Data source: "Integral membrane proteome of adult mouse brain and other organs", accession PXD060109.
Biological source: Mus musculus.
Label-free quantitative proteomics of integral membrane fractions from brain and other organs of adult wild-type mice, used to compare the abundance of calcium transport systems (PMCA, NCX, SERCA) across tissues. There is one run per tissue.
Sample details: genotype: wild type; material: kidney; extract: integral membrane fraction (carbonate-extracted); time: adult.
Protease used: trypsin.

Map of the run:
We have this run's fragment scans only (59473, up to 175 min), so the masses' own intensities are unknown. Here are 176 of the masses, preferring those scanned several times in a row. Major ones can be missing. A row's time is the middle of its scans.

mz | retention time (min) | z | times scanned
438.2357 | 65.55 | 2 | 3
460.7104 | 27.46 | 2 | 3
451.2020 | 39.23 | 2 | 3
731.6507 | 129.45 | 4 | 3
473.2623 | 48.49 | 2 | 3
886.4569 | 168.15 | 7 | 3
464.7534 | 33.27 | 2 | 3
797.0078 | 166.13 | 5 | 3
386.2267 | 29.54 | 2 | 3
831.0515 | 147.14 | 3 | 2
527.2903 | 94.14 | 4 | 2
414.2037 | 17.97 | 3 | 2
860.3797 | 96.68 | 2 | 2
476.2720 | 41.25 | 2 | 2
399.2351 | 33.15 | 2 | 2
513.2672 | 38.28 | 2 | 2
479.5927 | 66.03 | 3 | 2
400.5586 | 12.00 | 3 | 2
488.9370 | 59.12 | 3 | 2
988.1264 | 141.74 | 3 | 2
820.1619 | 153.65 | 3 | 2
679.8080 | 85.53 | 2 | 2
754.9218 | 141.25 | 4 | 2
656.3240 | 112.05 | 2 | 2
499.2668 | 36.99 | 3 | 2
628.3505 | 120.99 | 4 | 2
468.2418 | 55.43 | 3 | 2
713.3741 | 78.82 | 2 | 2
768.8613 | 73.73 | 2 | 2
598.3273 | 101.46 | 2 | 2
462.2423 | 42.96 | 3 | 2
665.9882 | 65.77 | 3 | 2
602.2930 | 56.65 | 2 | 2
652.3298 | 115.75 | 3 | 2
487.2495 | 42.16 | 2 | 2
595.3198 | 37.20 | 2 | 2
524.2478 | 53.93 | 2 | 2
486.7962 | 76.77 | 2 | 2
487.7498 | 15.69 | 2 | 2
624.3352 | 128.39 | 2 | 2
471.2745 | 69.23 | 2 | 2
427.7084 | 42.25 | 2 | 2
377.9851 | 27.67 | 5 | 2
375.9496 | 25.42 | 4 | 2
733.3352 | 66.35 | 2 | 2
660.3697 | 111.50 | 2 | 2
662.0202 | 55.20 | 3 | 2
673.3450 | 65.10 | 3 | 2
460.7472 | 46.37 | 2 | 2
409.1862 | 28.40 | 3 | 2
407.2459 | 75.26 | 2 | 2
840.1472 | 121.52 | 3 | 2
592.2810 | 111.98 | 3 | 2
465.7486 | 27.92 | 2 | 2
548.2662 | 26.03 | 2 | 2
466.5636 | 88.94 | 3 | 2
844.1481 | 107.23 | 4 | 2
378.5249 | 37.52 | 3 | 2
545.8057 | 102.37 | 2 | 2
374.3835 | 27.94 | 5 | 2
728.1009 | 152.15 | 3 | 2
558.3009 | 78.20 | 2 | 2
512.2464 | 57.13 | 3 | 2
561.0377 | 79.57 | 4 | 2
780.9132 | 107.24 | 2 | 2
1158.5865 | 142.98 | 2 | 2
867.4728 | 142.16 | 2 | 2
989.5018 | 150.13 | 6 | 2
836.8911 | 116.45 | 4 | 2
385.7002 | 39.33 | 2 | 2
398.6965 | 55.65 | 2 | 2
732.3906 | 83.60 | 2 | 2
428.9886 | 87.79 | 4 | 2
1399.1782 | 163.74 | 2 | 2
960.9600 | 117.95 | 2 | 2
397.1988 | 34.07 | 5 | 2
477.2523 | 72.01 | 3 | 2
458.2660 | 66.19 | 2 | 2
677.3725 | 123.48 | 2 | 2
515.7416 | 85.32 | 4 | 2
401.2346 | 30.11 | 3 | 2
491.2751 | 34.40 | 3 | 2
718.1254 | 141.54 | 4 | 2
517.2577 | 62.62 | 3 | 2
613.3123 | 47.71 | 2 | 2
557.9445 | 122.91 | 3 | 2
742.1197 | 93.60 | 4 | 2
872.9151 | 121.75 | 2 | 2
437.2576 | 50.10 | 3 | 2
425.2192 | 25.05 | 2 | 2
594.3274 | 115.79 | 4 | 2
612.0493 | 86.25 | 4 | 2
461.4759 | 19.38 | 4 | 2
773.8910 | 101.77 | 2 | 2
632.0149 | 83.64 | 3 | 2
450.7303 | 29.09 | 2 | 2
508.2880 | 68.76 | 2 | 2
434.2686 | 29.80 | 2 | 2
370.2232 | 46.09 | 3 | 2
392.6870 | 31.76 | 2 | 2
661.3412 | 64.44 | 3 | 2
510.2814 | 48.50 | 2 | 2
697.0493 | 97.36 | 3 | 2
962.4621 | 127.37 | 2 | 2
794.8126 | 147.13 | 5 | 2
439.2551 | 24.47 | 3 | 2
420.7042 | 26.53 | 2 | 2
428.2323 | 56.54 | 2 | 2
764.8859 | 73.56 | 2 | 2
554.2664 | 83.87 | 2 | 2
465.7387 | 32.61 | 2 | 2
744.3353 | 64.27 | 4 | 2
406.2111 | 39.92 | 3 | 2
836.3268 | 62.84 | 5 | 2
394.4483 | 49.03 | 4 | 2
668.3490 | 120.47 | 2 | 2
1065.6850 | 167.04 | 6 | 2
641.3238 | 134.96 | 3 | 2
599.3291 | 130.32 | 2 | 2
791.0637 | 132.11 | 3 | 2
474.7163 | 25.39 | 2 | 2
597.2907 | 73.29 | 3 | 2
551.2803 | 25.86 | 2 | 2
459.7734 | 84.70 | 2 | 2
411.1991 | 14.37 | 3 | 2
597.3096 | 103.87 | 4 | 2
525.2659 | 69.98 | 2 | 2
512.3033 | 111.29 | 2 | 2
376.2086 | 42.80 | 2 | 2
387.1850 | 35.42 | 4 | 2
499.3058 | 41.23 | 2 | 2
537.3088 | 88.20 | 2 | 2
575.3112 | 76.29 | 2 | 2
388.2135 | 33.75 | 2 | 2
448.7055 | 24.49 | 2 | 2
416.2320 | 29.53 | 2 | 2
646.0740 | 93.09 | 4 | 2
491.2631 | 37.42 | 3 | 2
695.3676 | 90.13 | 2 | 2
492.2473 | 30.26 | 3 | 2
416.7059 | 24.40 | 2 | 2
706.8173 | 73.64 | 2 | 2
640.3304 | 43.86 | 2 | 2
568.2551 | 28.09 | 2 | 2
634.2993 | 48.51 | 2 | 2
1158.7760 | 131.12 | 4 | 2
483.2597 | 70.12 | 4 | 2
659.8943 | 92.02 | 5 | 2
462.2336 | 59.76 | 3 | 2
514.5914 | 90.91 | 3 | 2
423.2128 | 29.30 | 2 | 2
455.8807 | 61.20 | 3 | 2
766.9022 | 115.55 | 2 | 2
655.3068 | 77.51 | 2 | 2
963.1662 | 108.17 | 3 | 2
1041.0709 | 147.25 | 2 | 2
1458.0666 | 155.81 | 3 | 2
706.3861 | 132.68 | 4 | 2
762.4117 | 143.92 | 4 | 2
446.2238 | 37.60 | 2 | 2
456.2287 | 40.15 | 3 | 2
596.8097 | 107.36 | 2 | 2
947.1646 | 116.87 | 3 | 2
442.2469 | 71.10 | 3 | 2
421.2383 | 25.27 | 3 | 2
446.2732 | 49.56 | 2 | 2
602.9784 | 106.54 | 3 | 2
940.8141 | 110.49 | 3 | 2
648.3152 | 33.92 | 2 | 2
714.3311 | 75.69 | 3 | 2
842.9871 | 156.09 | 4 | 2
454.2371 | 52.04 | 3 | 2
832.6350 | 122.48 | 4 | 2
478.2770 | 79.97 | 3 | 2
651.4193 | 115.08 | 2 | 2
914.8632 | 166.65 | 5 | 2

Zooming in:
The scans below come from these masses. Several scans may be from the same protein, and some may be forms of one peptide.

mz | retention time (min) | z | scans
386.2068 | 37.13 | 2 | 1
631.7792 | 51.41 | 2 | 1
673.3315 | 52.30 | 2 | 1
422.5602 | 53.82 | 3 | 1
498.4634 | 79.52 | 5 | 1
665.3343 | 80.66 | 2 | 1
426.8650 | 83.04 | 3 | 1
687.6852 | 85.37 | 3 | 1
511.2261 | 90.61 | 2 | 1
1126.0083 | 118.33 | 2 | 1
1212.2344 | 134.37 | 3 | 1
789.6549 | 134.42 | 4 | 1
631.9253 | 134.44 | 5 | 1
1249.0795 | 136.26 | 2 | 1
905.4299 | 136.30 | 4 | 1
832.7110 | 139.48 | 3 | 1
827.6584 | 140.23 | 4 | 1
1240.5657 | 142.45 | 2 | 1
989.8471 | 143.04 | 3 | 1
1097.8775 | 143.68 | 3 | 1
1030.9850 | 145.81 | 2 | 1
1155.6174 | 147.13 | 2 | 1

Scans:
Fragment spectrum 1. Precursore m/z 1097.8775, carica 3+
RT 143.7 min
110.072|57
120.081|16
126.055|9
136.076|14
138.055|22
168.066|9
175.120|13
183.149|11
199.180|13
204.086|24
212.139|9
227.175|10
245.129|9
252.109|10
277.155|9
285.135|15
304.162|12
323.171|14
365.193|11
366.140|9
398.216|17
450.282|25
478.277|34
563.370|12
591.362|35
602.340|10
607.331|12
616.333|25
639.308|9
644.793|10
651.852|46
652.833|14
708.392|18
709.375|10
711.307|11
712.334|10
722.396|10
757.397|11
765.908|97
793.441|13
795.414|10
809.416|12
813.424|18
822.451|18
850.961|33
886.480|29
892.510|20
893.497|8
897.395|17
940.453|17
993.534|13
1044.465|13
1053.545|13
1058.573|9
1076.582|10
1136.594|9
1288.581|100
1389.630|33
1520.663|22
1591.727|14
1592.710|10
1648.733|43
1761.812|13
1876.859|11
Likeliest peptide: ILNHIMAVTTHALDIGAMTPFFWMFEER (prob. 99%)
Fragment matches: {"110.072": "imm(H)", "120.081": "imm(F)", "175.120": "y1", "199.180": "a2", "227.175": "b2", "245.129": "internal PF", "252.109": "internal NH", "304.162": "y2", "365.193": "internal LNH", "450.282": "a4", "478.277": "b4", "563.370": "a5", "591.362": "b5", "607.331": "b11-H2O^2+", "616.333": "b11^2+", "644.793": "y9^2+", "651.852": "b12^2+", "708.392": "b13^2+", "711.307": "y5", "722.396": "b6", "757.397": "b14-NH3^2+", "765.908": "b14^2+", "793.441": "b7", "822.451": "b15^2+", "850.961": "b16^2+", "886.480": "b17^2+", "892.510": "b8", "897.395": "y6", "1044.465": "y7", "1076.582": "b10-H2O", "1288.581": "y9", "1389.630": "y10", "1520.663": "y11", "1591.727": "y12", "1648.733": "y13", "1761.812": "y14", "1876.859": "y15"}

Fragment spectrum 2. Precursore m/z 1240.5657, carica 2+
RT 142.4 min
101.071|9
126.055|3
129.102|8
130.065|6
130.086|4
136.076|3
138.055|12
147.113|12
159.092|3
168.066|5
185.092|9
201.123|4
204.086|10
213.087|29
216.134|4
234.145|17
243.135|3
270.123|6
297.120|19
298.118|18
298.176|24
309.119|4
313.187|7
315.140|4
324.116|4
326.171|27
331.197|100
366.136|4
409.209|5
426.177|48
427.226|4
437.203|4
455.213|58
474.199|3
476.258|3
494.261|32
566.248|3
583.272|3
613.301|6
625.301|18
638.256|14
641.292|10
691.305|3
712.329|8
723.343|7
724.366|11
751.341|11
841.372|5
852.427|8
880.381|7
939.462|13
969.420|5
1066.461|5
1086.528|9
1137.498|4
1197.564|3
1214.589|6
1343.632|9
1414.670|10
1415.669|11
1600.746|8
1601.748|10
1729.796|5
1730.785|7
Likeliest peptide: [Gln->pyro-Glu]-QWQPDIEWAEQFSGAVMYPSK (prob. 99%)
Fragment matches: {"101.071": "imm(Q)", "129.102": "y1-H2O", "130.086": "y1-NH3", "136.076": "imm(Y)", "147.113": "y1", "159.092": "imm(W)", "185.092": "internal PS", "213.087": "internal PD", "216.134": "y2-H2O", "234.145": "y2", "243.135": "internal IE", "270.123": "a2", "298.118": "b2", "313.187": "y3-H2O", "326.171": "internal PDI", "331.197": "y3", "426.177": "b3", "455.213": "internal PDIE", "494.261": "y4", "625.301": "y5", "638.256": "b5", "641.292": "internal PDIEW", "712.329": "internal PDIEWA", "723.343": "a6", "724.366": "y6", "751.341": "b6", "852.427": "y8", "880.381": "b7", "939.462": "y9", "1066.461": "b8", "1086.528": "y10", "1137.498": "b9", "1197.564": "y11-NH3", "1214.589": "y11", "1343.632": "y12", "1414.670": "y13", "1415.669": "y13 iso1", "1600.746": "y14", "1601.748": "y14 iso1", "1729.796": "y15", "1730.785": "y15 iso1"}

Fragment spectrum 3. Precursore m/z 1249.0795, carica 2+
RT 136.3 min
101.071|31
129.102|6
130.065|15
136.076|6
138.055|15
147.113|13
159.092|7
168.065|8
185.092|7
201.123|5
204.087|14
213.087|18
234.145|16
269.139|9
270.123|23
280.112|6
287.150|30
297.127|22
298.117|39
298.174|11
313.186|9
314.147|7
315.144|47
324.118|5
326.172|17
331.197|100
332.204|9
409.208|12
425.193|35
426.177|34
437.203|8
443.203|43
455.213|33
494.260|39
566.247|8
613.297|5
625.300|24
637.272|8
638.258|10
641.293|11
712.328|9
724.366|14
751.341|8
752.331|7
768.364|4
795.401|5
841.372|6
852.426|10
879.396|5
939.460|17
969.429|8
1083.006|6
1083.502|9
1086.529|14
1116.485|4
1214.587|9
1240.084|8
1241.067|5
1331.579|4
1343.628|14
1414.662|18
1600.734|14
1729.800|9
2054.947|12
Relative to scan 2, the neutral mass is about 17.03 Da heavier. The peaks in common include that scan's y8, y9, y10, y11, y12, y13, y14 and y15. Shifted by that mass: scan 2's b2 to 315.144, b3 to 443.203, b6 to 768.364.
Likeliest peptide: QWQPDIEWAEQFSGAVMYPSK (prob. 99%)
Fragment matches: {"101.071": "a1", "129.102": "y1-H2O", "136.076": "imm(Y)", "147.113": "y1", "159.092": "imm(W)", "185.092": "internal PS", "213.087": "internal PD", "234.145": "y2", "287.150": "a2", "298.117": "b2-NH3", "313.186": "y3-H2O", "315.144": "b2", "326.172": "internal PDI", "331.197": "y3", "425.193": "b3-H2O", "426.177": "b3-NH3", "443.203": "b3", "455.213": "internal PDIE", "494.260": "y4", "625.300": "y5", "637.272": "b5-H2O", "638.258": "b5-NH3", "641.293": "internal PDIEW", "712.328": "internal PDIEWA", "724.366": "y6", "751.341": "b6-NH3", "768.364": "b6", "795.401": "y7", "852.426": "y8", "879.396": "b7-H2O", "939.460": "y9", "1083.006": "y19-H2O^2+", "1083.502": "y19-H2O^2+ iso1", "1086.529": "y10", "1214.587": "y11", "1343.628": "y12", "1414.662": "y13", "1600.734": "y14", "1729.800": "y15", "2054.947": "y18"}

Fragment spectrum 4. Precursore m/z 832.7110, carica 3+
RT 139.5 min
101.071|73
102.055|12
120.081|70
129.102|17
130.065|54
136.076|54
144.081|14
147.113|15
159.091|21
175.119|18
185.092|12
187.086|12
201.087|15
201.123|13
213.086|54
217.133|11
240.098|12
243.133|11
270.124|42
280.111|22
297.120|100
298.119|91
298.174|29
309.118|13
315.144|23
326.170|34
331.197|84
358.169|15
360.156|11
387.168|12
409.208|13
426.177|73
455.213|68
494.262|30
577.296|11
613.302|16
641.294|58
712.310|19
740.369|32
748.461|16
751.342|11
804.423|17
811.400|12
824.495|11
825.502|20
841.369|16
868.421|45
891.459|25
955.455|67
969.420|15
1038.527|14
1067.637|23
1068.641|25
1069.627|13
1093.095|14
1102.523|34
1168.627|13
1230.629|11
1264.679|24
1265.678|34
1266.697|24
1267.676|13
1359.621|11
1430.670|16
Relative to scan 2, this peptide measures about 15.99 Da heavier. Recurring here: that scan's b2, b3, b6, y1, y3 and y4. Moved by the same mass: that scan's y5 to 641.294, y6 to 740.369, y8 to 868.421, y9 to 955.455, y10 to 1102.523.
Likeliest peptide: [Gln->pyro-Glu]-QWQPDIEWAEQFSGAVM[Oxidation]YPSK (prob. 99%)
Fragment matches: {"101.071": "imm(Q)", "102.055": "imm(E)", "120.081": "imm(F)", "129.102": "y1-H2O", "136.076": "imm(Y)", "147.113": "y1", "159.091": "imm(W)", "185.092": "internal PS", "201.087": "internal AE", "213.086": "internal PD", "243.133": "internal IE", "270.124": "a2", "280.111": "b2-H2O", "298.119": "b2", "315.144": "internal WQ", "326.170": "internal PDI", "331.197": "y3", "387.168": "internal EWA", "426.177": "b3", "455.213": "internal PDIE", "494.262": "y4", "577.296": "y5-CH4SO", "641.294": "y5", "740.369": "y6", "751.342": "b6", "804.423": "y8-CH4SO", "811.400": "y7", "868.421": "y8", "891.459": "y9-CH4SO", "955.455": "y9", "1038.527": "y10-CH4SO", "1102.523": "y10", "1359.621": "y12", "1430.670": "y13"}

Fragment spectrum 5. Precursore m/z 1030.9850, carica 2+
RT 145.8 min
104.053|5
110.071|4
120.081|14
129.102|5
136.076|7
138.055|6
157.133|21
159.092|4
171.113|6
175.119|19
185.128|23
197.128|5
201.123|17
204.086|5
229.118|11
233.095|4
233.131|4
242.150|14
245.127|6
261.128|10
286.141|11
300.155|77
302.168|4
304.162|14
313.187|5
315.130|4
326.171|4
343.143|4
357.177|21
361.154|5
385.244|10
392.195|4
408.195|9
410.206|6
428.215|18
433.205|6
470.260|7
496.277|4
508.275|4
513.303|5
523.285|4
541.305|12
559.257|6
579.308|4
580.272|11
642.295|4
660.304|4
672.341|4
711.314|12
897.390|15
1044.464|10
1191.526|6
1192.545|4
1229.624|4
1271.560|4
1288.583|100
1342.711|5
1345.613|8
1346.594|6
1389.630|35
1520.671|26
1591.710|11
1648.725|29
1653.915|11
Against scan 1, this peptide measures about 1230.66 Da lighter. The peaks in common include that scan's y5, y6, y7, y9, y10, y11, y12 and y13.
Likeliest peptide: ALDIGAMTPFFWMFEER (prob. 99%)
Fragment matches: {"104.053": "imm(M)", "120.081": "imm(F)", "157.133": "a2", "159.092": "imm(W)", "171.113": "internal IG", "175.119": "y1", "185.128": "b2", "201.123": "internal LD-CO", "229.118": "internal LD", "233.095": "internal MT", "242.150": "internal IGA", "245.127": "internal PF", "286.141": "internal DIG", "300.155": "b3", "304.162": "y2", "357.177": "internal DIGA", "361.154": "internal GAMT", "392.195": "internal PFF", "433.205": "y3", "470.260": "b5", "513.303": "a6", "523.285": "b6-H2O", "541.305": "b6", "580.272": "y4", "672.341": "b7", "711.314": "y5", "897.390": "y6", "1044.464": "y7", "1191.526": "y8", "1271.560": "y9-NH3", "1288.583": "y9", "1389.630": "y10", "1520.671": "y11", "1591.710": "y12", "1648.725": "y13"}

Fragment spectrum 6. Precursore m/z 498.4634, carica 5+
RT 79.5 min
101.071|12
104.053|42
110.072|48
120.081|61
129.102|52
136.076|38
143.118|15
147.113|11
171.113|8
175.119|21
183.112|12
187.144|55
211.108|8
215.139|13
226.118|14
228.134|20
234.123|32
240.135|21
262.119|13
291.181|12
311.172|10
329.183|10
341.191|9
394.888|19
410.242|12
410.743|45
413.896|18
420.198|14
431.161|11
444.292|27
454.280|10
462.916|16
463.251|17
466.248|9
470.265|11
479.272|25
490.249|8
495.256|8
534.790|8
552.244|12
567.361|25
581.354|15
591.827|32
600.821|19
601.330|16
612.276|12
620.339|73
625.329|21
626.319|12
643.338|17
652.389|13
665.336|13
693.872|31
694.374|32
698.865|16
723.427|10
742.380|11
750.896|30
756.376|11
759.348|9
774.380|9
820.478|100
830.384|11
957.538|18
Likeliest peptide: EKAVTNMTLNFGPQHPAAHGVLR (prob. 99%)
Fragment matches: {"101.071": "imm(Q)", "104.053": "imm(M)", "110.072": "imm(H)", "120.081": "imm(F)", "143.118": "internal AV-CO", "171.113": "internal AV", "175.119": "y1", "187.144": "internal TL-CO", "215.139": "internal TL", "226.118": "internal PQ", "228.134": "internal LN", "234.123": "internal NF-CO", "240.135": "b2-H2O", "262.119": "internal NF", "291.181": "y5^2+", "311.172": "b3-H2O", "329.183": "b3", "394.888": "y11^3+", "410.242": "b4-H2O", "410.743": "y8^2+", "413.896": "y12^3+", "420.198": "internal GPQH", "444.292": "y4", "462.916": "y13^3+", "463.251": "y13^3+ iso1", "479.272": "y9^2+", "534.790": "y10-NH3^2+", "581.354": "y5", "591.827": "y11^2+", "620.339": "y12^2+", "625.329": "b6-H2O", "626.319": "b6-NH3", "643.338": "b6", "652.389": "y6", "693.872": "y13^2+", "694.374": "y13^2+ iso1", "723.427": "y7", "742.380": "y14-NH3^2+", "750.896": "y14^2+", "756.376": "b7-H2O", "774.380": "b7", "820.478": "y8", "957.538": "y9"}

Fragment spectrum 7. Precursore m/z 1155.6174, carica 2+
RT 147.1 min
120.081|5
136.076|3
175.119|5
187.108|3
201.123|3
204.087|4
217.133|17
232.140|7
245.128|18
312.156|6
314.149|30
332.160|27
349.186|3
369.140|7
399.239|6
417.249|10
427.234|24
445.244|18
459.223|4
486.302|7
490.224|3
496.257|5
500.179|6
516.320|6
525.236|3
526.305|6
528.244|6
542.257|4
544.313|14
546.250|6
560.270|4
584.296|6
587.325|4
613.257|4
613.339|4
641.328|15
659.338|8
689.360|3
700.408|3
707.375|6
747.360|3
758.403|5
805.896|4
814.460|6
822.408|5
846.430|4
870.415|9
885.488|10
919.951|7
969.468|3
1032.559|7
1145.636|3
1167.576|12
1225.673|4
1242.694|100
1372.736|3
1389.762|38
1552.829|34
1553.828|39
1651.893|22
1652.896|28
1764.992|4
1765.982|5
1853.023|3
Likeliest peptide: DVPFSIVYFPLFANLNQLGR (prob. 99%)
Fragment matches: {"120.081": "imm(F)", "136.076": "imm(Y)", "175.119": "y1", "187.108": "a2", "201.123": "internal SI", "217.133": "internal PF-CO", "232.140": "y2", "245.128": "internal PF", "312.156": "b3", "314.149": "internal PFS-H2O", "332.160": "internal PFS", "445.244": "internal PFSI", "459.223": "b4", "528.244": "b5-H2O", "544.313": "internal PFSIV", "546.250": "b5", "587.325": "y5", "613.339": "y11-NH3^2+", "641.328": "b6-H2O", "659.338": "b6", "700.408": "y6", "707.375": "internal PFSIVY", "758.403": "b7", "814.460": "y7", "885.488": "y8", "1032.559": "y9", "1145.636": "y10", "1225.673": "y11-NH3", "1242.694": "y11", "1372.736": "y12-NH3", "1389.762": "y12", "1552.829": "y13", "1553.828": "y13 iso1", "1651.893": "y14", "1652.896": "y14 iso1", "1764.992": "y15", "1765.982": "y15 iso1"}

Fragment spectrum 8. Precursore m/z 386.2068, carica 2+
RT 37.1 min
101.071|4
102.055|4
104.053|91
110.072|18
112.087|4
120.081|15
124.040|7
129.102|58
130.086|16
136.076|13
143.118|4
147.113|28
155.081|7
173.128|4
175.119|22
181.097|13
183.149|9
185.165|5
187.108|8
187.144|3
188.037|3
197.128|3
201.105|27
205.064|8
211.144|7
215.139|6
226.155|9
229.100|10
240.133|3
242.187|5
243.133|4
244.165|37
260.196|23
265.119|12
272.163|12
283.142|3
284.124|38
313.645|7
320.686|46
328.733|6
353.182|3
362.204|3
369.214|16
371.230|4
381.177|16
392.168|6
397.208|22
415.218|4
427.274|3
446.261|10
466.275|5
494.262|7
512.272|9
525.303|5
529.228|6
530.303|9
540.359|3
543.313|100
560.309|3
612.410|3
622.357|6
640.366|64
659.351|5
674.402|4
Likeliest peptide: MPPGEIK (prob. 98%)
Fragment matches: {"102.055": "imm(E)", "104.053": "imm(M)", "129.102": "y1-H2O", "130.086": "y1-NH3", "147.113": "y1", "155.081": "internal PG", "201.105": "a2", "215.139": "internal EI-CO", "229.100": "b2", "242.187": "y2-H2O", "243.133": "internal EI", "260.196": "y2", "272.163": "y5^2+", "284.124": "internal PGE", "320.686": "y6^2+", "371.230": "y3-H2O", "381.177": "internal PPGE", "397.208": "internal PGEI", "446.261": "y4", "494.262": "internal PPGEI", "525.303": "y5-H2O", "543.313": "y5", "622.357": "y6-H2O", "640.366": "y6"}

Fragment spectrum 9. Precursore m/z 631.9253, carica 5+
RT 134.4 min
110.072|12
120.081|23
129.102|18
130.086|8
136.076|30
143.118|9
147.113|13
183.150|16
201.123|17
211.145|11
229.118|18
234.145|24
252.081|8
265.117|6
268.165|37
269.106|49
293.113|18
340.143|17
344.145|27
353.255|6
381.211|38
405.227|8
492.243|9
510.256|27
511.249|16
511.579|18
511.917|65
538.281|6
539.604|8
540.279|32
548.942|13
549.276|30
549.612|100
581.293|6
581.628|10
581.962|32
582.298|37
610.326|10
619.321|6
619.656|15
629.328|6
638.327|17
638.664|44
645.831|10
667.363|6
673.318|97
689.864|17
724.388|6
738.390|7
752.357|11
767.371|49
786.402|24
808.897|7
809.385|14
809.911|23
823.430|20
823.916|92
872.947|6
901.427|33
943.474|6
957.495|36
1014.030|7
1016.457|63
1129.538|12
Likeliest peptide: MHAAYIRPGGVHQDLPLGLLDDIYEFSK (prob. 99%)
Fragment matches: {"110.072": "imm(H)", "120.081": "imm(F)", "129.102": "y1-H2O", "130.086": "y1-NH3", "136.076": "imm(Y)", "147.113": "y1", "183.150": "internal LP-CO", "201.123": "internal DL-CO", "211.145": "internal LP", "229.118": "internal DL", "234.145": "y2", "265.117": "internal YE-CO", "268.165": "internal PLG", "269.106": "b2", "293.113": "internal YE", "340.143": "b3", "344.145": "internal LDD", "381.211": "y3", "492.243": "y4-H2O", "510.256": "y4", "511.917": "b14^3+", "549.612": "b15^3+", "581.962": "b16^3+", "582.298": "b16^3+ iso1", "619.656": "b17^3+", "638.664": "b18^3+", "645.831": "b12^2+", "673.318": "y5", "767.371": "b14^2+", "786.402": "y6", "823.916": "b15^2+", "901.427": "y7", "957.495": "b18^2+", "1014.030": "b19^2+", "1016.457": "y8", "1129.538": "y9"}

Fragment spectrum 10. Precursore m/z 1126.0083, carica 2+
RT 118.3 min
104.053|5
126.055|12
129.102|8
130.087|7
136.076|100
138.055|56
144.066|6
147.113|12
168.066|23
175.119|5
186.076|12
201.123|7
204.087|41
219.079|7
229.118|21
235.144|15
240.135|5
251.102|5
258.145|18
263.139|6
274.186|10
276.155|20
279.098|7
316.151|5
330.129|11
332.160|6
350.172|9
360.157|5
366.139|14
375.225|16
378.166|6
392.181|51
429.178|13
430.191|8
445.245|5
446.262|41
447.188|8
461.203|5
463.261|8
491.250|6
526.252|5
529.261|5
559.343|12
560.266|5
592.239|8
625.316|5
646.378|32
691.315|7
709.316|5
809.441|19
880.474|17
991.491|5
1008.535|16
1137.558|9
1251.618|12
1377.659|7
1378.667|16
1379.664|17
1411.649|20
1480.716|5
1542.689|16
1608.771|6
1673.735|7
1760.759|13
Likeliest peptide: LDYVSMMC[Carbamidomethyl]NEQAYSIAVEK (prob. 99%)
Fragment matches: {"104.053": "imm(M)", "129.102": "y1-H2O", "130.087": "y1-NH3", "136.076": "imm(Y)", "147.113": "y1", "201.123": "a2", "219.079": "internal SM", "229.118": "b2", "235.144": "internal YV-CO", "251.102": "internal YS", "258.145": "y2-H2O", "263.139": "internal YV", "276.155": "y2", "279.098": "internal DY", "332.160": "internal YVS-H2O", "350.172": "internal YVS", "375.225": "y3", "378.166": "internal DYV", "392.181": "b3", "446.262": "y4", "491.250": "b4", "559.343": "y5", "560.266": "b5-H2O", "646.378": "y6", "691.315": "b6-H2O", "709.316": "b6", "809.441": "y7", "880.474": "y8", "1008.535": "y9", "1251.618": "y11", "1411.649": "y12", "1542.689": "y13", "1673.735": "y14", "1760.759": "y15"}

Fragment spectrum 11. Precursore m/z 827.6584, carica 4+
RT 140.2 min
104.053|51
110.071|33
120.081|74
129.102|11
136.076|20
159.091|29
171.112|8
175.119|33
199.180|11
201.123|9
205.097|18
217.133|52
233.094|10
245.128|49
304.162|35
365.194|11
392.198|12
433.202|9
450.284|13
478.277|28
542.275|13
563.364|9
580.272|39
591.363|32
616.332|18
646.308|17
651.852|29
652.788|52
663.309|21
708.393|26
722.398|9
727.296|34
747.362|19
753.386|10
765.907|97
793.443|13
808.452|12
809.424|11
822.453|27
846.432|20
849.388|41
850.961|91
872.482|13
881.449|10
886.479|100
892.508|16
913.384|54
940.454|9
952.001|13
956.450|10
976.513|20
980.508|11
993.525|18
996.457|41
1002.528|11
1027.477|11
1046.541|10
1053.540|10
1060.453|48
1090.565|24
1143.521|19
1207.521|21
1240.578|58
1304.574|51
Against scan 1, this peptide measures about 15.99 Da heavier. The peaks in common include scan 1's b12^2+, b13^2+, b14^2+, b15^2+, b16^2+, b17^2+, y1 and y2. Moved by the same mass, divided by the ion's charge: that scan's y6 to 913.384, y7 to 1060.453, y9 to 1304.574, y9^2+ to 652.788.
Likeliest peptide: ILNHIMAVTTHALDIGAMTPFFWM[Oxidation]FEER (prob. 99%)
Fragment matches: {"104.053": "imm(M)", "110.071": "imm(H)", "120.081": "imm(F)", "159.091": "imm(W)", "171.112": "internal AV", "175.119": "y1", "199.180": "a2", "201.123": "internal VT", "217.133": "internal PF-CO", "233.094": "internal MT", "245.128": "internal PF", "304.162": "y2", "365.194": "internal LNH", "392.198": "internal PFF", "433.202": "y3", "450.284": "a4", "478.277": "b4", "563.364": "a5", "580.272": "y4", "591.363": "b5", "616.332": "b11^2+", "651.852": "b12^2+", "652.788": "y9^2+", "663.309": "y5-CH4SO", "708.393": "b13^2+", "722.398": "b6", "765.907": "b14^2+", "793.443": "b7", "822.453": "b15^2+", "849.388": "y6-CH4SO", "850.961": "b16^2+", "886.479": "b17^2+", "892.508": "b8", "913.384": "y6", "952.001": "b18^2+", "993.525": "b19-H2O^2+", "996.457": "y7-CH4SO", "1002.528": "b19^2+", "1060.453": "y7", "1143.521": "y8-CH4SO", "1207.521": "y8", "1240.578": "y9-CH4SO", "1304.574": "y9"}

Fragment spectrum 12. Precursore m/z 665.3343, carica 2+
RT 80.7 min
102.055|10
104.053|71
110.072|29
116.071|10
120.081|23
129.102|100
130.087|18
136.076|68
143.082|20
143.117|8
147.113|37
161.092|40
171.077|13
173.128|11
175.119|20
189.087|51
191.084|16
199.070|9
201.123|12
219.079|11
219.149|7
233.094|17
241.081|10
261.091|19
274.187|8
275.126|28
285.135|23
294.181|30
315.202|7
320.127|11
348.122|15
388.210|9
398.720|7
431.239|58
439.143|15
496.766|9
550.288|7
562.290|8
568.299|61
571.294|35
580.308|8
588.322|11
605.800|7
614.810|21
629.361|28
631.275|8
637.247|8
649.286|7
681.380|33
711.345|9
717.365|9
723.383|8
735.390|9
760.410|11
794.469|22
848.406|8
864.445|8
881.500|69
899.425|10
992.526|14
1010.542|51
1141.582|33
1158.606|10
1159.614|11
Likeliest peptide: TSMESLIHHFK (prob. 99%)
Fragment matches: {"102.055": "imm(E)", "104.053": "imm(M)", "110.072": "imm(H)", "120.081": "imm(F)", "129.102": "y1-H2O", "130.087": "y1-NH3", "147.113": "y1", "161.092": "a2", "171.077": "b2-H2O", "173.128": "internal SL-CO", "189.087": "b2", "191.084": "internal SM-CO", "201.123": "internal SL", "219.079": "internal SM", "233.094": "internal ME-CO", "261.091": "internal ME", "275.126": "internal HH", "285.135": "internal HF", "294.181": "y2", "320.127": "b3", "348.122": "internal SME", "388.210": "internal IHH", "431.239": "y3", "496.766": "y8-H2O^2+", "550.288": "y4-H2O", "562.290": "y9-H2O^2+", "568.299": "y4", "571.294": "y9^2+", "605.800": "y10-H2O^2+", "614.810": "y10^2+", "631.275": "b6-H2O", "649.286": "b6", "681.380": "y5", "794.469": "y6", "881.500": "y7", "899.425": "b8", "992.526": "y8-H2O", "1010.542": "y8", "1141.582": "y9"}

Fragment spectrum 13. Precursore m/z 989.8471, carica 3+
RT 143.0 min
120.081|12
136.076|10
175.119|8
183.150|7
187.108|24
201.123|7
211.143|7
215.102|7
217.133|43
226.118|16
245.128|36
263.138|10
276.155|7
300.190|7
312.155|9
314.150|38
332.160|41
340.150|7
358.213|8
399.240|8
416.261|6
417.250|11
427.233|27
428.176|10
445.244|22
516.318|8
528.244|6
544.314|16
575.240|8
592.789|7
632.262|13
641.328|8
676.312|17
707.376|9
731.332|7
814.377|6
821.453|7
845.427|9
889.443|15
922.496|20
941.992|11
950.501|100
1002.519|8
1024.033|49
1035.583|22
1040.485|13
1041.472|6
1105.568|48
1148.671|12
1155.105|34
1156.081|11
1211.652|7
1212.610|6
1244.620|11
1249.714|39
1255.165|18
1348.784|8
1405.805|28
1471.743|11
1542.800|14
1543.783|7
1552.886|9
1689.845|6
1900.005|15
Relative to scan 7, the neutral mass is about 657.30 Da heavier. Recurring here: that scan's b3. Moved by the same mass: that scan's y2 to 889.443 (y8 here), y5 to 1244.620 (y11 here), y7 to 1471.743 (y13 here), y8 to 1542.800 (y14 here), y9 to 1689.845 (y15 here).
Likeliest peptide: DVPFSIVYFPLFANLNQLGRPSSEEK (prob. 99%)
Fragment matches: {"120.081": "imm(F)", "136.076": "imm(Y)", "183.150": "internal PL-CO", "187.108": "a2", "201.123": "internal SI", "211.143": "internal PL", "215.102": "b2", "217.133": "internal PF-CO", "245.128": "internal PF", "263.138": "internal VY", "276.155": "y2", "300.190": "internal SIV", "312.155": "b3", "314.150": "internal PFS-H2O", "332.160": "internal PFS", "358.213": "internal FPL", "445.244": "internal PFSI", "528.244": "b5-H2O", "544.314": "internal PFSIV", "641.328": "b6-H2O", "676.312": "y6", "707.376": "internal PFSIVY", "845.427": "y15^2+", "889.443": "y8", "941.992": "y17-NH3^2+", "950.501": "y17^2+", "1002.519": "y9", "1024.033": "y18^2+", "1105.568": "y19^2+", "1155.105": "y20^2+", "1211.652": "y21^2+", "1244.620": "y11", "1255.165": "y22^2+", "1471.743": "y13", "1542.800": "y14", "1689.845": "y15", "1900.005": "y17"}

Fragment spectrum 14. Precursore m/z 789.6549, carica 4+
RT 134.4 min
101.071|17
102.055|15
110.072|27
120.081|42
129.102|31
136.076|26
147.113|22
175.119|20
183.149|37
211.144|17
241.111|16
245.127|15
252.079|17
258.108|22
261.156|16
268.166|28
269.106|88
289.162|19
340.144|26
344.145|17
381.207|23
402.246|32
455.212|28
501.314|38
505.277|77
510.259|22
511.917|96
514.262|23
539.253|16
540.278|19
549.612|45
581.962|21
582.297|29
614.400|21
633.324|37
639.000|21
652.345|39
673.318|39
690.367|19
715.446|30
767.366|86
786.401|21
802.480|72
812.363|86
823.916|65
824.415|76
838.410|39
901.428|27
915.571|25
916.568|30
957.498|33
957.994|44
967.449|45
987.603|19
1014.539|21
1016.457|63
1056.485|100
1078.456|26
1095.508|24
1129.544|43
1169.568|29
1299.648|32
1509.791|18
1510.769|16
The same neutral mass as scan 9, in a different charge state and at about the same time. The peaks in common include scan 9's b18^2+, y1, y4, y5, y6, y7, y8 and y9.
Likeliest peptide: MHAAYIRPGGVHQDLPLGLLDDIYEFSK (prob. 99%)
Fragment matches: {"101.071": "imm(Q)", "102.055": "imm(E)", "110.072": "imm(H)", "120.081": "imm(F)", "129.102": "y1-H2O", "136.076": "imm(Y)", "147.113": "y1", "241.111": "a2", "268.166": "internal PLG", "269.106": "b2", "340.144": "b3", "344.145": "internal LDD", "510.259": "y4", "511.917": "b14^3+", "549.612": "b15^3+", "581.962": "b16^3+", "582.297": "b16^3+ iso1", "673.318": "y5", "767.366": "b14^2+", "786.401": "y6", "823.916": "b15^2+", "824.415": "b15^2+ iso1", "901.428": "y7", "957.498": "b18^2+", "957.994": "b18^2+ iso1", "1016.457": "y8", "1129.544": "y9", "1299.648": "y11", "1509.791": "y13"}
Another precursor seems to contribute: KPLVIIAEDVDGEALSTLVLNR (3+, m/z 789.12): y1 175.119, y2 289.162, y3 402.246, y4 501.314, y5 614.400, y6 715.446, y7 802.480

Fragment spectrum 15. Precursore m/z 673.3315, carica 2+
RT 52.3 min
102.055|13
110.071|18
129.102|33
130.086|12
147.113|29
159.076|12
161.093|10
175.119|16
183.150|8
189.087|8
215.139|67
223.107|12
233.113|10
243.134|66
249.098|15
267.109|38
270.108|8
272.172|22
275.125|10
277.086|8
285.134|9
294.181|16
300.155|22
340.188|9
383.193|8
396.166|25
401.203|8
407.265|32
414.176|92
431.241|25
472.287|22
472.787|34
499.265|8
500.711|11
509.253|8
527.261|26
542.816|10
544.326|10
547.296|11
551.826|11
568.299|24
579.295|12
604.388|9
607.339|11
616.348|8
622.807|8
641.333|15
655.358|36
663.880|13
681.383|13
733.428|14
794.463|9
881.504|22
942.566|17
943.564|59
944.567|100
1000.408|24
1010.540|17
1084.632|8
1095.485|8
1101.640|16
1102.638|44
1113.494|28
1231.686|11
Relative to scan 12, this peptide measures about 15.99 Da heavier. The peaks in common include scan 12's y1, y2, y3, y4, y5, y6, y7 and y8. Shifted by that mass, divided by the ion's charge: that scan's y9^2+ to 579.295, y10^2+ to 622.807.
Likeliest peptide: TSM[Oxidation]ESLIHHFK (prob. 99%)
Fragment matches: {"102.055": "imm(E)", "110.071": "imm(H)", "129.102": "y1-H2O", "130.086": "y1-NH3", "147.113": "y1", "161.093": "a2", "189.087": "b2", "294.181": "y2", "431.241": "y3", "547.296": "y9-CH4SO^2+", "568.299": "y4", "579.295": "y9^2+", "622.807": "y10^2+", "641.333": "precursor-CH4SO^2+", "681.383": "y5", "794.463": "y6", "881.504": "y7", "1010.540": "y8"}

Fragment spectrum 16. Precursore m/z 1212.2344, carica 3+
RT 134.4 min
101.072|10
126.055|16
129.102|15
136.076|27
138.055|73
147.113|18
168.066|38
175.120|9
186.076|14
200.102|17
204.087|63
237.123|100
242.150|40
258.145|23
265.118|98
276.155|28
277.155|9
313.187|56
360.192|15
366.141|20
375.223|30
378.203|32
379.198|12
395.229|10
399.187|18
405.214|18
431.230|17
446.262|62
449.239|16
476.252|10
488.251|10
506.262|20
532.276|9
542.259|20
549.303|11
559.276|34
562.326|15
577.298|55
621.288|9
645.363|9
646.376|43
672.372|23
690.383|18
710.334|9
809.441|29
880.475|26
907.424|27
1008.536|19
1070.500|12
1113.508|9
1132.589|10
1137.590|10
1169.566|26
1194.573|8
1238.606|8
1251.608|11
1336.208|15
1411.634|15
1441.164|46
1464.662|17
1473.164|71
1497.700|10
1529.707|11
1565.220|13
Against scan 10, the neutral mass is about 1383.68 Da heavier. Recurring here: scan 10's y1, y2, y3, y4, y6, y7, y8 and y9.
Likeliest peptide: TYLQALPYFDRLDYVSMM[Oxidation]C[Carbamidomethyl]NEQAYSIAVEK (prob. 50%); or TYLQALPYFDRLDYVSM[Oxidation]MC[Carbamidomethyl]NEQAYSIAVEK (prob. 45%)
The fragments leave the site open.
Fragment matches for the first candidate: {"101.072": "imm(Q)", "129.102": "y1-H2O", "136.076": "imm(Y)", "147.113": "y1", "200.102": "internal QA", "237.123": "a2", "242.150": "internal LQ", "258.145": "y2-H2O", "265.118": "b2", "276.155": "y2", "277.155": "internal YL", "313.187": "internal LQA", "360.192": "b3-H2O", "375.223": "y3", "378.203": "b3", "405.214": "internal YLQ", "446.262": "y4", "476.252": "internal YLQA", "488.251": "b4-H2O", "506.262": "b4", "549.303": "a5", "577.298": "b5", "646.376": "y6", "672.372": "b6-H2O", "690.383": "b6", "809.441": "y7", "880.475": "y8", "1008.536": "y9", "1194.573": "b10-H2O", "1441.164": "y24-CH4SO^2+", "1464.662": "y24-NH3^2+", "1473.164": "y24^2+", "1497.700": "y25-CH4SO^2+", "1529.707": "y25^2+", "1565.220": "y26^2+"}

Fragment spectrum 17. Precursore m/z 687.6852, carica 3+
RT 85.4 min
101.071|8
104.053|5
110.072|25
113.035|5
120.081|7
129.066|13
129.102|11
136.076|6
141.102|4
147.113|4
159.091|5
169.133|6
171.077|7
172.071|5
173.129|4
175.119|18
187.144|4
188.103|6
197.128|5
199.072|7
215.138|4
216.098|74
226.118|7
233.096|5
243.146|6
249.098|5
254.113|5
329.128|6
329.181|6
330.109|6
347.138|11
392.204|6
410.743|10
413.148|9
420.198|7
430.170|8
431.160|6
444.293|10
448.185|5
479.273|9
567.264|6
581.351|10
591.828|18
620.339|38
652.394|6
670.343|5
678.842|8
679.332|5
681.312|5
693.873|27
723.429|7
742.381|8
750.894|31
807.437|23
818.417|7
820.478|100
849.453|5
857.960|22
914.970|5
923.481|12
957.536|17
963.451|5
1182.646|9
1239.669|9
Relative to scan 6, the neutral mass is about 427.25 Da lighter. Recurring here: scan 6's y8, y8^2+, y9, y9^2+, y11^2+, y12^2+, y13^2+ and y14^2+. Shifted by that mass: that scan's b6 to 216.098 (b2 here), b7 to 347.138 (b3 here).
Likeliest peptide: TNMTLNFGPQHPAAHGVLR (prob. 99%)
Fragment matches: {"101.071": "imm(Q)", "104.053": "imm(M)", "110.072": "imm(H)", "120.081": "imm(F)", "175.119": "y1", "187.144": "internal TL-CO", "188.103": "a2", "197.128": "internal TL-H2O", "199.072": "b2-NH3", "215.138": "internal TL", "216.098": "b2", "226.118": "internal PQ", "233.096": "internal MT", "329.128": "b3-H2O", "329.181": "internal TLN", "330.109": "b3-NH3", "347.138": "b3", "410.743": "y8^2+", "420.198": "internal GPQH", "431.160": "b4-NH3", "444.293": "y4", "448.185": "b4", "479.273": "y9^2+", "581.351": "y5", "591.828": "y11^2+", "620.339": "y12^2+", "652.394": "y6", "693.873": "y13^2+", "723.429": "y7", "742.381": "y14-NH3^2+", "750.894": "y14^2+", "807.437": "y15^2+", "820.478": "y8", "849.453": "y16-NH3^2+", "857.960": "y16^2+", "914.970": "y17-NH3^2+", "923.481": "y17^2+", "957.536": "y9", "1182.646": "y11", "1239.669": "y12"}

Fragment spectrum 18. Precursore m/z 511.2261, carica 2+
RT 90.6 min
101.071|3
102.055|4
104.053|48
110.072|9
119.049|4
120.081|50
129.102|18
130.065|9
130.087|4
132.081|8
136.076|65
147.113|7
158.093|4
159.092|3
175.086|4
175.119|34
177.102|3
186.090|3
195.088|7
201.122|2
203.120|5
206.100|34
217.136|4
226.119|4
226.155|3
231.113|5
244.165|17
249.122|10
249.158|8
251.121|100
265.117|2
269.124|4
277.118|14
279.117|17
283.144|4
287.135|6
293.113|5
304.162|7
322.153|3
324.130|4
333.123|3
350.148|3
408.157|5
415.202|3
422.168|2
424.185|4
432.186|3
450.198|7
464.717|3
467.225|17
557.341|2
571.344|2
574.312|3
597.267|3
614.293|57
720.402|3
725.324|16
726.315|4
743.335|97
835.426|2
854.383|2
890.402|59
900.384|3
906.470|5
Likeliest peptide: MFEFYER (prob. 99%)
Fragment matches: {"102.055": "imm(E)", "104.053": "imm(M)", "120.081": "imm(F)", "136.076": "imm(Y)", "158.093": "y1-NH3", "175.119": "y1", "249.122": "internal FE-CO", "251.121": "a2", "265.117": "internal YE-CO", "277.118": "internal FE", "279.117": "b2", "287.135": "y2-NH3", "293.113": "internal YE", "304.162": "y2", "408.157": "b3", "424.185": "internal FEF", "450.198": "y3-NH3", "467.225": "y3", "597.267": "y4-NH3", "614.293": "y4", "725.324": "y5-H2O", "726.315": "y5-NH3", "743.335": "y5", "890.402": "y6"}

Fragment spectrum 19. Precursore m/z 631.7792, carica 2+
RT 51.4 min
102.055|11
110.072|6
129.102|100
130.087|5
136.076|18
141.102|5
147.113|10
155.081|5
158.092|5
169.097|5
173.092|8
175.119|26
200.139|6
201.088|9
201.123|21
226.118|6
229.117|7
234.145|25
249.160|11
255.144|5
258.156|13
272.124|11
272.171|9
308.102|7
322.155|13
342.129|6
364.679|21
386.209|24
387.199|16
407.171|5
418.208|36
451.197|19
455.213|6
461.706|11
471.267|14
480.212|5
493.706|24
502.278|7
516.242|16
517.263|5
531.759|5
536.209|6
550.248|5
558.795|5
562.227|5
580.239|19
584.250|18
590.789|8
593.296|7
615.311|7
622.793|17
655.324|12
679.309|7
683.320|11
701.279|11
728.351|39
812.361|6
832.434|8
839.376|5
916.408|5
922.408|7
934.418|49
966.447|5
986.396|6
Likeliest peptide: YLC[Trioxidation]RVEEM[Oxidation]R (prob. 90%)
Fragment matches: {"102.055": "imm(E)", "136.076": "imm(Y)", "158.092": "y1-NH3", "175.119": "y1", "249.160": "a2", "258.156": "y2-CH4SO", "322.155": "y2", "386.209": "y6-CH4SO^2+", "387.199": "y3-CH4SO", "407.171": "internal C[Trioxidation]RV", "418.208": "y6^2+", "451.197": "y3", "461.706": "y7-CH4SO^2+", "493.706": "y7^2+", "516.242": "y4-CH4SO", "536.209": "b8-NH3^2+", "550.248": "y8^2+", "562.227": "y4-H2O", "580.239": "y4", "584.250": "b4", "615.311": "y5-CH4SO", "655.324": "a5", "679.309": "y5", "683.320": "b5", "812.361": "b6", "922.408": "y7-CH4SO", "986.396": "y7"}

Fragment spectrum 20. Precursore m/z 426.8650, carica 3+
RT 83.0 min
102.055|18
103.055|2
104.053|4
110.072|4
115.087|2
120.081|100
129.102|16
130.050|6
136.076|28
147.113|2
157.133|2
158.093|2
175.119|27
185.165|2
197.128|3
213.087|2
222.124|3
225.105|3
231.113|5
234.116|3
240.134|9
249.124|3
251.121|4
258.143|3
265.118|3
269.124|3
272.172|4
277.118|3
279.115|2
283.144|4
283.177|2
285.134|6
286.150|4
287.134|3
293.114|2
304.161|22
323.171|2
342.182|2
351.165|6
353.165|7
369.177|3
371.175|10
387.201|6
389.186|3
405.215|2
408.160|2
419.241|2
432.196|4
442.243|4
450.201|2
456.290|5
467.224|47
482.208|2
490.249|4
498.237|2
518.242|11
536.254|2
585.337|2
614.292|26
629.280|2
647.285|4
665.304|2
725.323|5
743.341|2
Relative to scan 18, the neutral mass is about 257.14 Da heavier. The peaks in common include that scan's y1, y2, y3, y4 and y5. Moved by the same mass: that scan's b2 to 536.254 (b4 here).
Likeliest peptide: EKMFEFYER (prob. 99%)
Fragment matches: {"102.055": "a1", "104.053": "imm(M)", "120.081": "imm(F)", "136.076": "imm(Y)", "158.093": "y1-NH3", "175.119": "y1", "234.116": "y3^2+", "240.134": "b2-H2O", "249.124": "internal FE-CO", "251.121": "internal MF-CO", "258.143": "b2", "265.118": "internal YE-CO", "277.118": "internal FE", "279.115": "internal MF", "286.150": "y2-H2O", "287.134": "y2-NH3", "293.114": "internal YE", "304.161": "y2", "371.175": "b3-H2O", "389.186": "b3", "408.160": "internal MFE", "450.201": "y3-NH3", "467.224": "y3", "518.242": "b4-H2O", "536.254": "b4", "614.292": "y4", "647.285": "b5-H2O", "725.323": "y5-H2O", "743.341": "y5"}

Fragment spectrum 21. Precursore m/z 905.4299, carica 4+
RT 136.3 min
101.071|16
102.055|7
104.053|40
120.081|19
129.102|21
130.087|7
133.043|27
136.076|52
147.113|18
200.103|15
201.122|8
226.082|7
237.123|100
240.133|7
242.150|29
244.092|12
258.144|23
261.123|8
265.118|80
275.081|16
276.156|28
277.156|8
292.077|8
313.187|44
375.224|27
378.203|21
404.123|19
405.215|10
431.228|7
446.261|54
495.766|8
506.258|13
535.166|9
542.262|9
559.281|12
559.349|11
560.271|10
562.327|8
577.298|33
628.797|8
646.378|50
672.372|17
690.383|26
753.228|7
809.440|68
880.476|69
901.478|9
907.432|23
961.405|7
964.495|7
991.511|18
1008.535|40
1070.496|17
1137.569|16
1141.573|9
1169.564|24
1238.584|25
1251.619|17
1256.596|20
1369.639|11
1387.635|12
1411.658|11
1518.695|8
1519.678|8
Compared with scan 10, the neutral mass is about 1367.69 Da heavier. Recurring here: that scan's y4, y5, y6, y7, y8, y9, y11 and y12.
Likeliest peptide: TYLQALPYFDRLDYVSMMC[Carbamidomethyl]NEQAYSIAVEK (prob. 99%)
Fragment matches: {"101.071": "imm(Q)", "102.055": "imm(E)", "104.053": "imm(M)", "120.081": "imm(F)", "129.102": "y1-H2O", "130.087": "y1-NH3", "133.043": "imm(C(cam))", "136.076": "imm(Y)", "147.113": "y1", "200.103": "internal QA", "201.122": "internal SI", "226.082": "internal NE-H2O", "237.123": "a2", "242.150": "internal LQ", "244.092": "internal NE", "258.144": "y2-H2O", "261.123": "internal PY", "265.118": "b2", "275.081": "internal C[Carbamidomethyl]N", "276.156": "y2", "277.156": "internal YL", "292.077": "internal MC[Carbamidomethyl]", "313.187": "internal LQA", "375.224": "y3", "378.203": "b3", "404.123": "internal C[Carbamidomethyl]NE", "405.215": "internal YLQ", "446.261": "y4", "495.766": "y9-H2O^2+", "506.258": "b4", "535.166": "internal MC[Carbamidomethyl]NE", "559.349": "y5", "560.271": "b5-NH3", "577.298": "b5", "646.378": "y6", "672.372": "b6-H2O", "690.383": "b6", "809.440": "y7", "880.476": "y8", "991.511": "y9-NH3", "1008.535": "y9", "1137.569": "y10", "1251.619": "y11", "1411.658": "y12"}

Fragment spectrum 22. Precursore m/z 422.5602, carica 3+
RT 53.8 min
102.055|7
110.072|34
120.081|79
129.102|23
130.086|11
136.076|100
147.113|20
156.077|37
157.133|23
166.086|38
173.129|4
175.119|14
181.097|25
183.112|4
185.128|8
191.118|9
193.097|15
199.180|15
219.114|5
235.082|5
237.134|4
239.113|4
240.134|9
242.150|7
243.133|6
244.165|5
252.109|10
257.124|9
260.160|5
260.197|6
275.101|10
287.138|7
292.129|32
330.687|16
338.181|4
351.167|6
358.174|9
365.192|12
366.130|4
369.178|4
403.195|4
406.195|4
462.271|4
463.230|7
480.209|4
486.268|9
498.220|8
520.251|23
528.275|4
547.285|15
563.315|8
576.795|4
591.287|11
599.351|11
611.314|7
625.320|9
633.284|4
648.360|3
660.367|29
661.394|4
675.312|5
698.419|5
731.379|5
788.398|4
Likeliest peptide: ILNHIM[Oxidation]AVTTH (prob. 99%)
Fragment matches: {"110.072": "imm(H)", "156.077": "y1", "199.180": "a2", "239.113": "y2-H2O", "257.124": "y2", "358.174": "y3", "365.192": "internal LNH", "463.230": "y8^2+", "520.251": "y9^2+", "528.275": "y5", "547.285": "b10-NH3^2+", "576.795": "y10^2+", "611.314": "y6-CH4SO", "675.312": "y6", "788.398": "y7"}

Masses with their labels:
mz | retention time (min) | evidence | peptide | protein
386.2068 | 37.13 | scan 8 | MPPGEIK | Ndufs2
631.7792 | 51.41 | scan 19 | YLC[Trioxidation]RVEEM[Oxidation]R | Ndufs2
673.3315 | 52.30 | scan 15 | TSM[Oxidation]ESLIHHFK | Ndufs2
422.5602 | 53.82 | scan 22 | ILNHIM[Oxidation]AVTTH | Ndufs2
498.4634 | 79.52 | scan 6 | EKAVTNMTLNFGPQHPAAHGVLR | Ndufs2
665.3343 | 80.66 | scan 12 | TSMESLIHHFK | Ndufs2
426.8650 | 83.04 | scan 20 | EKMFEFYER | Ndufs2
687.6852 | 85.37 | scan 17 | TNMTLNFGPQHPAAHGVLR | Ndufs2
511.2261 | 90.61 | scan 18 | MFEFYER | Ndufs2
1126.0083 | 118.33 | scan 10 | LDYVSMMC[Carbamidomethyl]NEQAYSIAVEK | Ndufs2
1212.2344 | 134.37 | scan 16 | TYLQALPYFDRLDYVSMM[Oxidation]C[Carbamidomethyl]NEQAYSIAVEK (site uncertain) | Ndufs2
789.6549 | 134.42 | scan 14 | MHAAYIRPGGVHQDLPLGLLDDIYEFSK | Ndufs2
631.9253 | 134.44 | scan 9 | MHAAYIRPGGVHQDLPLGLLDDIYEFSK | Ndufs2
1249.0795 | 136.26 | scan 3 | QWQPDIEWAEQFSGAVMYPSK | Ndufs2
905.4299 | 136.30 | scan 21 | TYLQALPYFDRLDYVSMMC[Carbamidomethyl]NEQAYSIAVEK | Ndufs2
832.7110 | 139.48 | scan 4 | [Gln->pyro-Glu]-QWQPDIEWAEQFSGAVM[Oxidation]YPSK | Ndufs2
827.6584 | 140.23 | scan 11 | ILNHIMAVTTHALDIGAMTPFFWM[Oxidation]FEER | Ndufs2
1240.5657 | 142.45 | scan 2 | [Gln->pyro-Glu]-QWQPDIEWAEQFSGAVMYPSK | Ndufs2
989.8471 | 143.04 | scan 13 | DVPFSIVYFPLFANLNQLGRPSSEEK | Slc25a22
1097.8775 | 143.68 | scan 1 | ILNHIMAVTTHALDIGAMTPFFWMFEER | Ndufs2
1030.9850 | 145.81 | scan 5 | ALDIGAMTPFFWMFEER | Ndufs2
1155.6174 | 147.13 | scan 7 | DVPFSIVYFPLFANLNQLGR | Slc25a22

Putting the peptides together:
- Scans 1, 2, 3, 4, 5, 6, 8, 9, 10, 11, 12, 14, 15, 16, 17, 18, 19, 20, 21 and 22: 14 peptides of NADH dehydrogenase [ubiquinone] iron-sulfur protein 2, mitochondrial (Ndufs2, Q91WD5). These scans cover residues 36-56, 74-96, 128-157, 180-216, 222-249, 330-338, 351-357 and 373-383 of its 463 residues.
- Scans 7 and 13: 2 peptides of Mitochondrial glutamate carrier 1 (Slc25a22, Q9D6M3). These scans cover residues 197-222 of its 323 residues.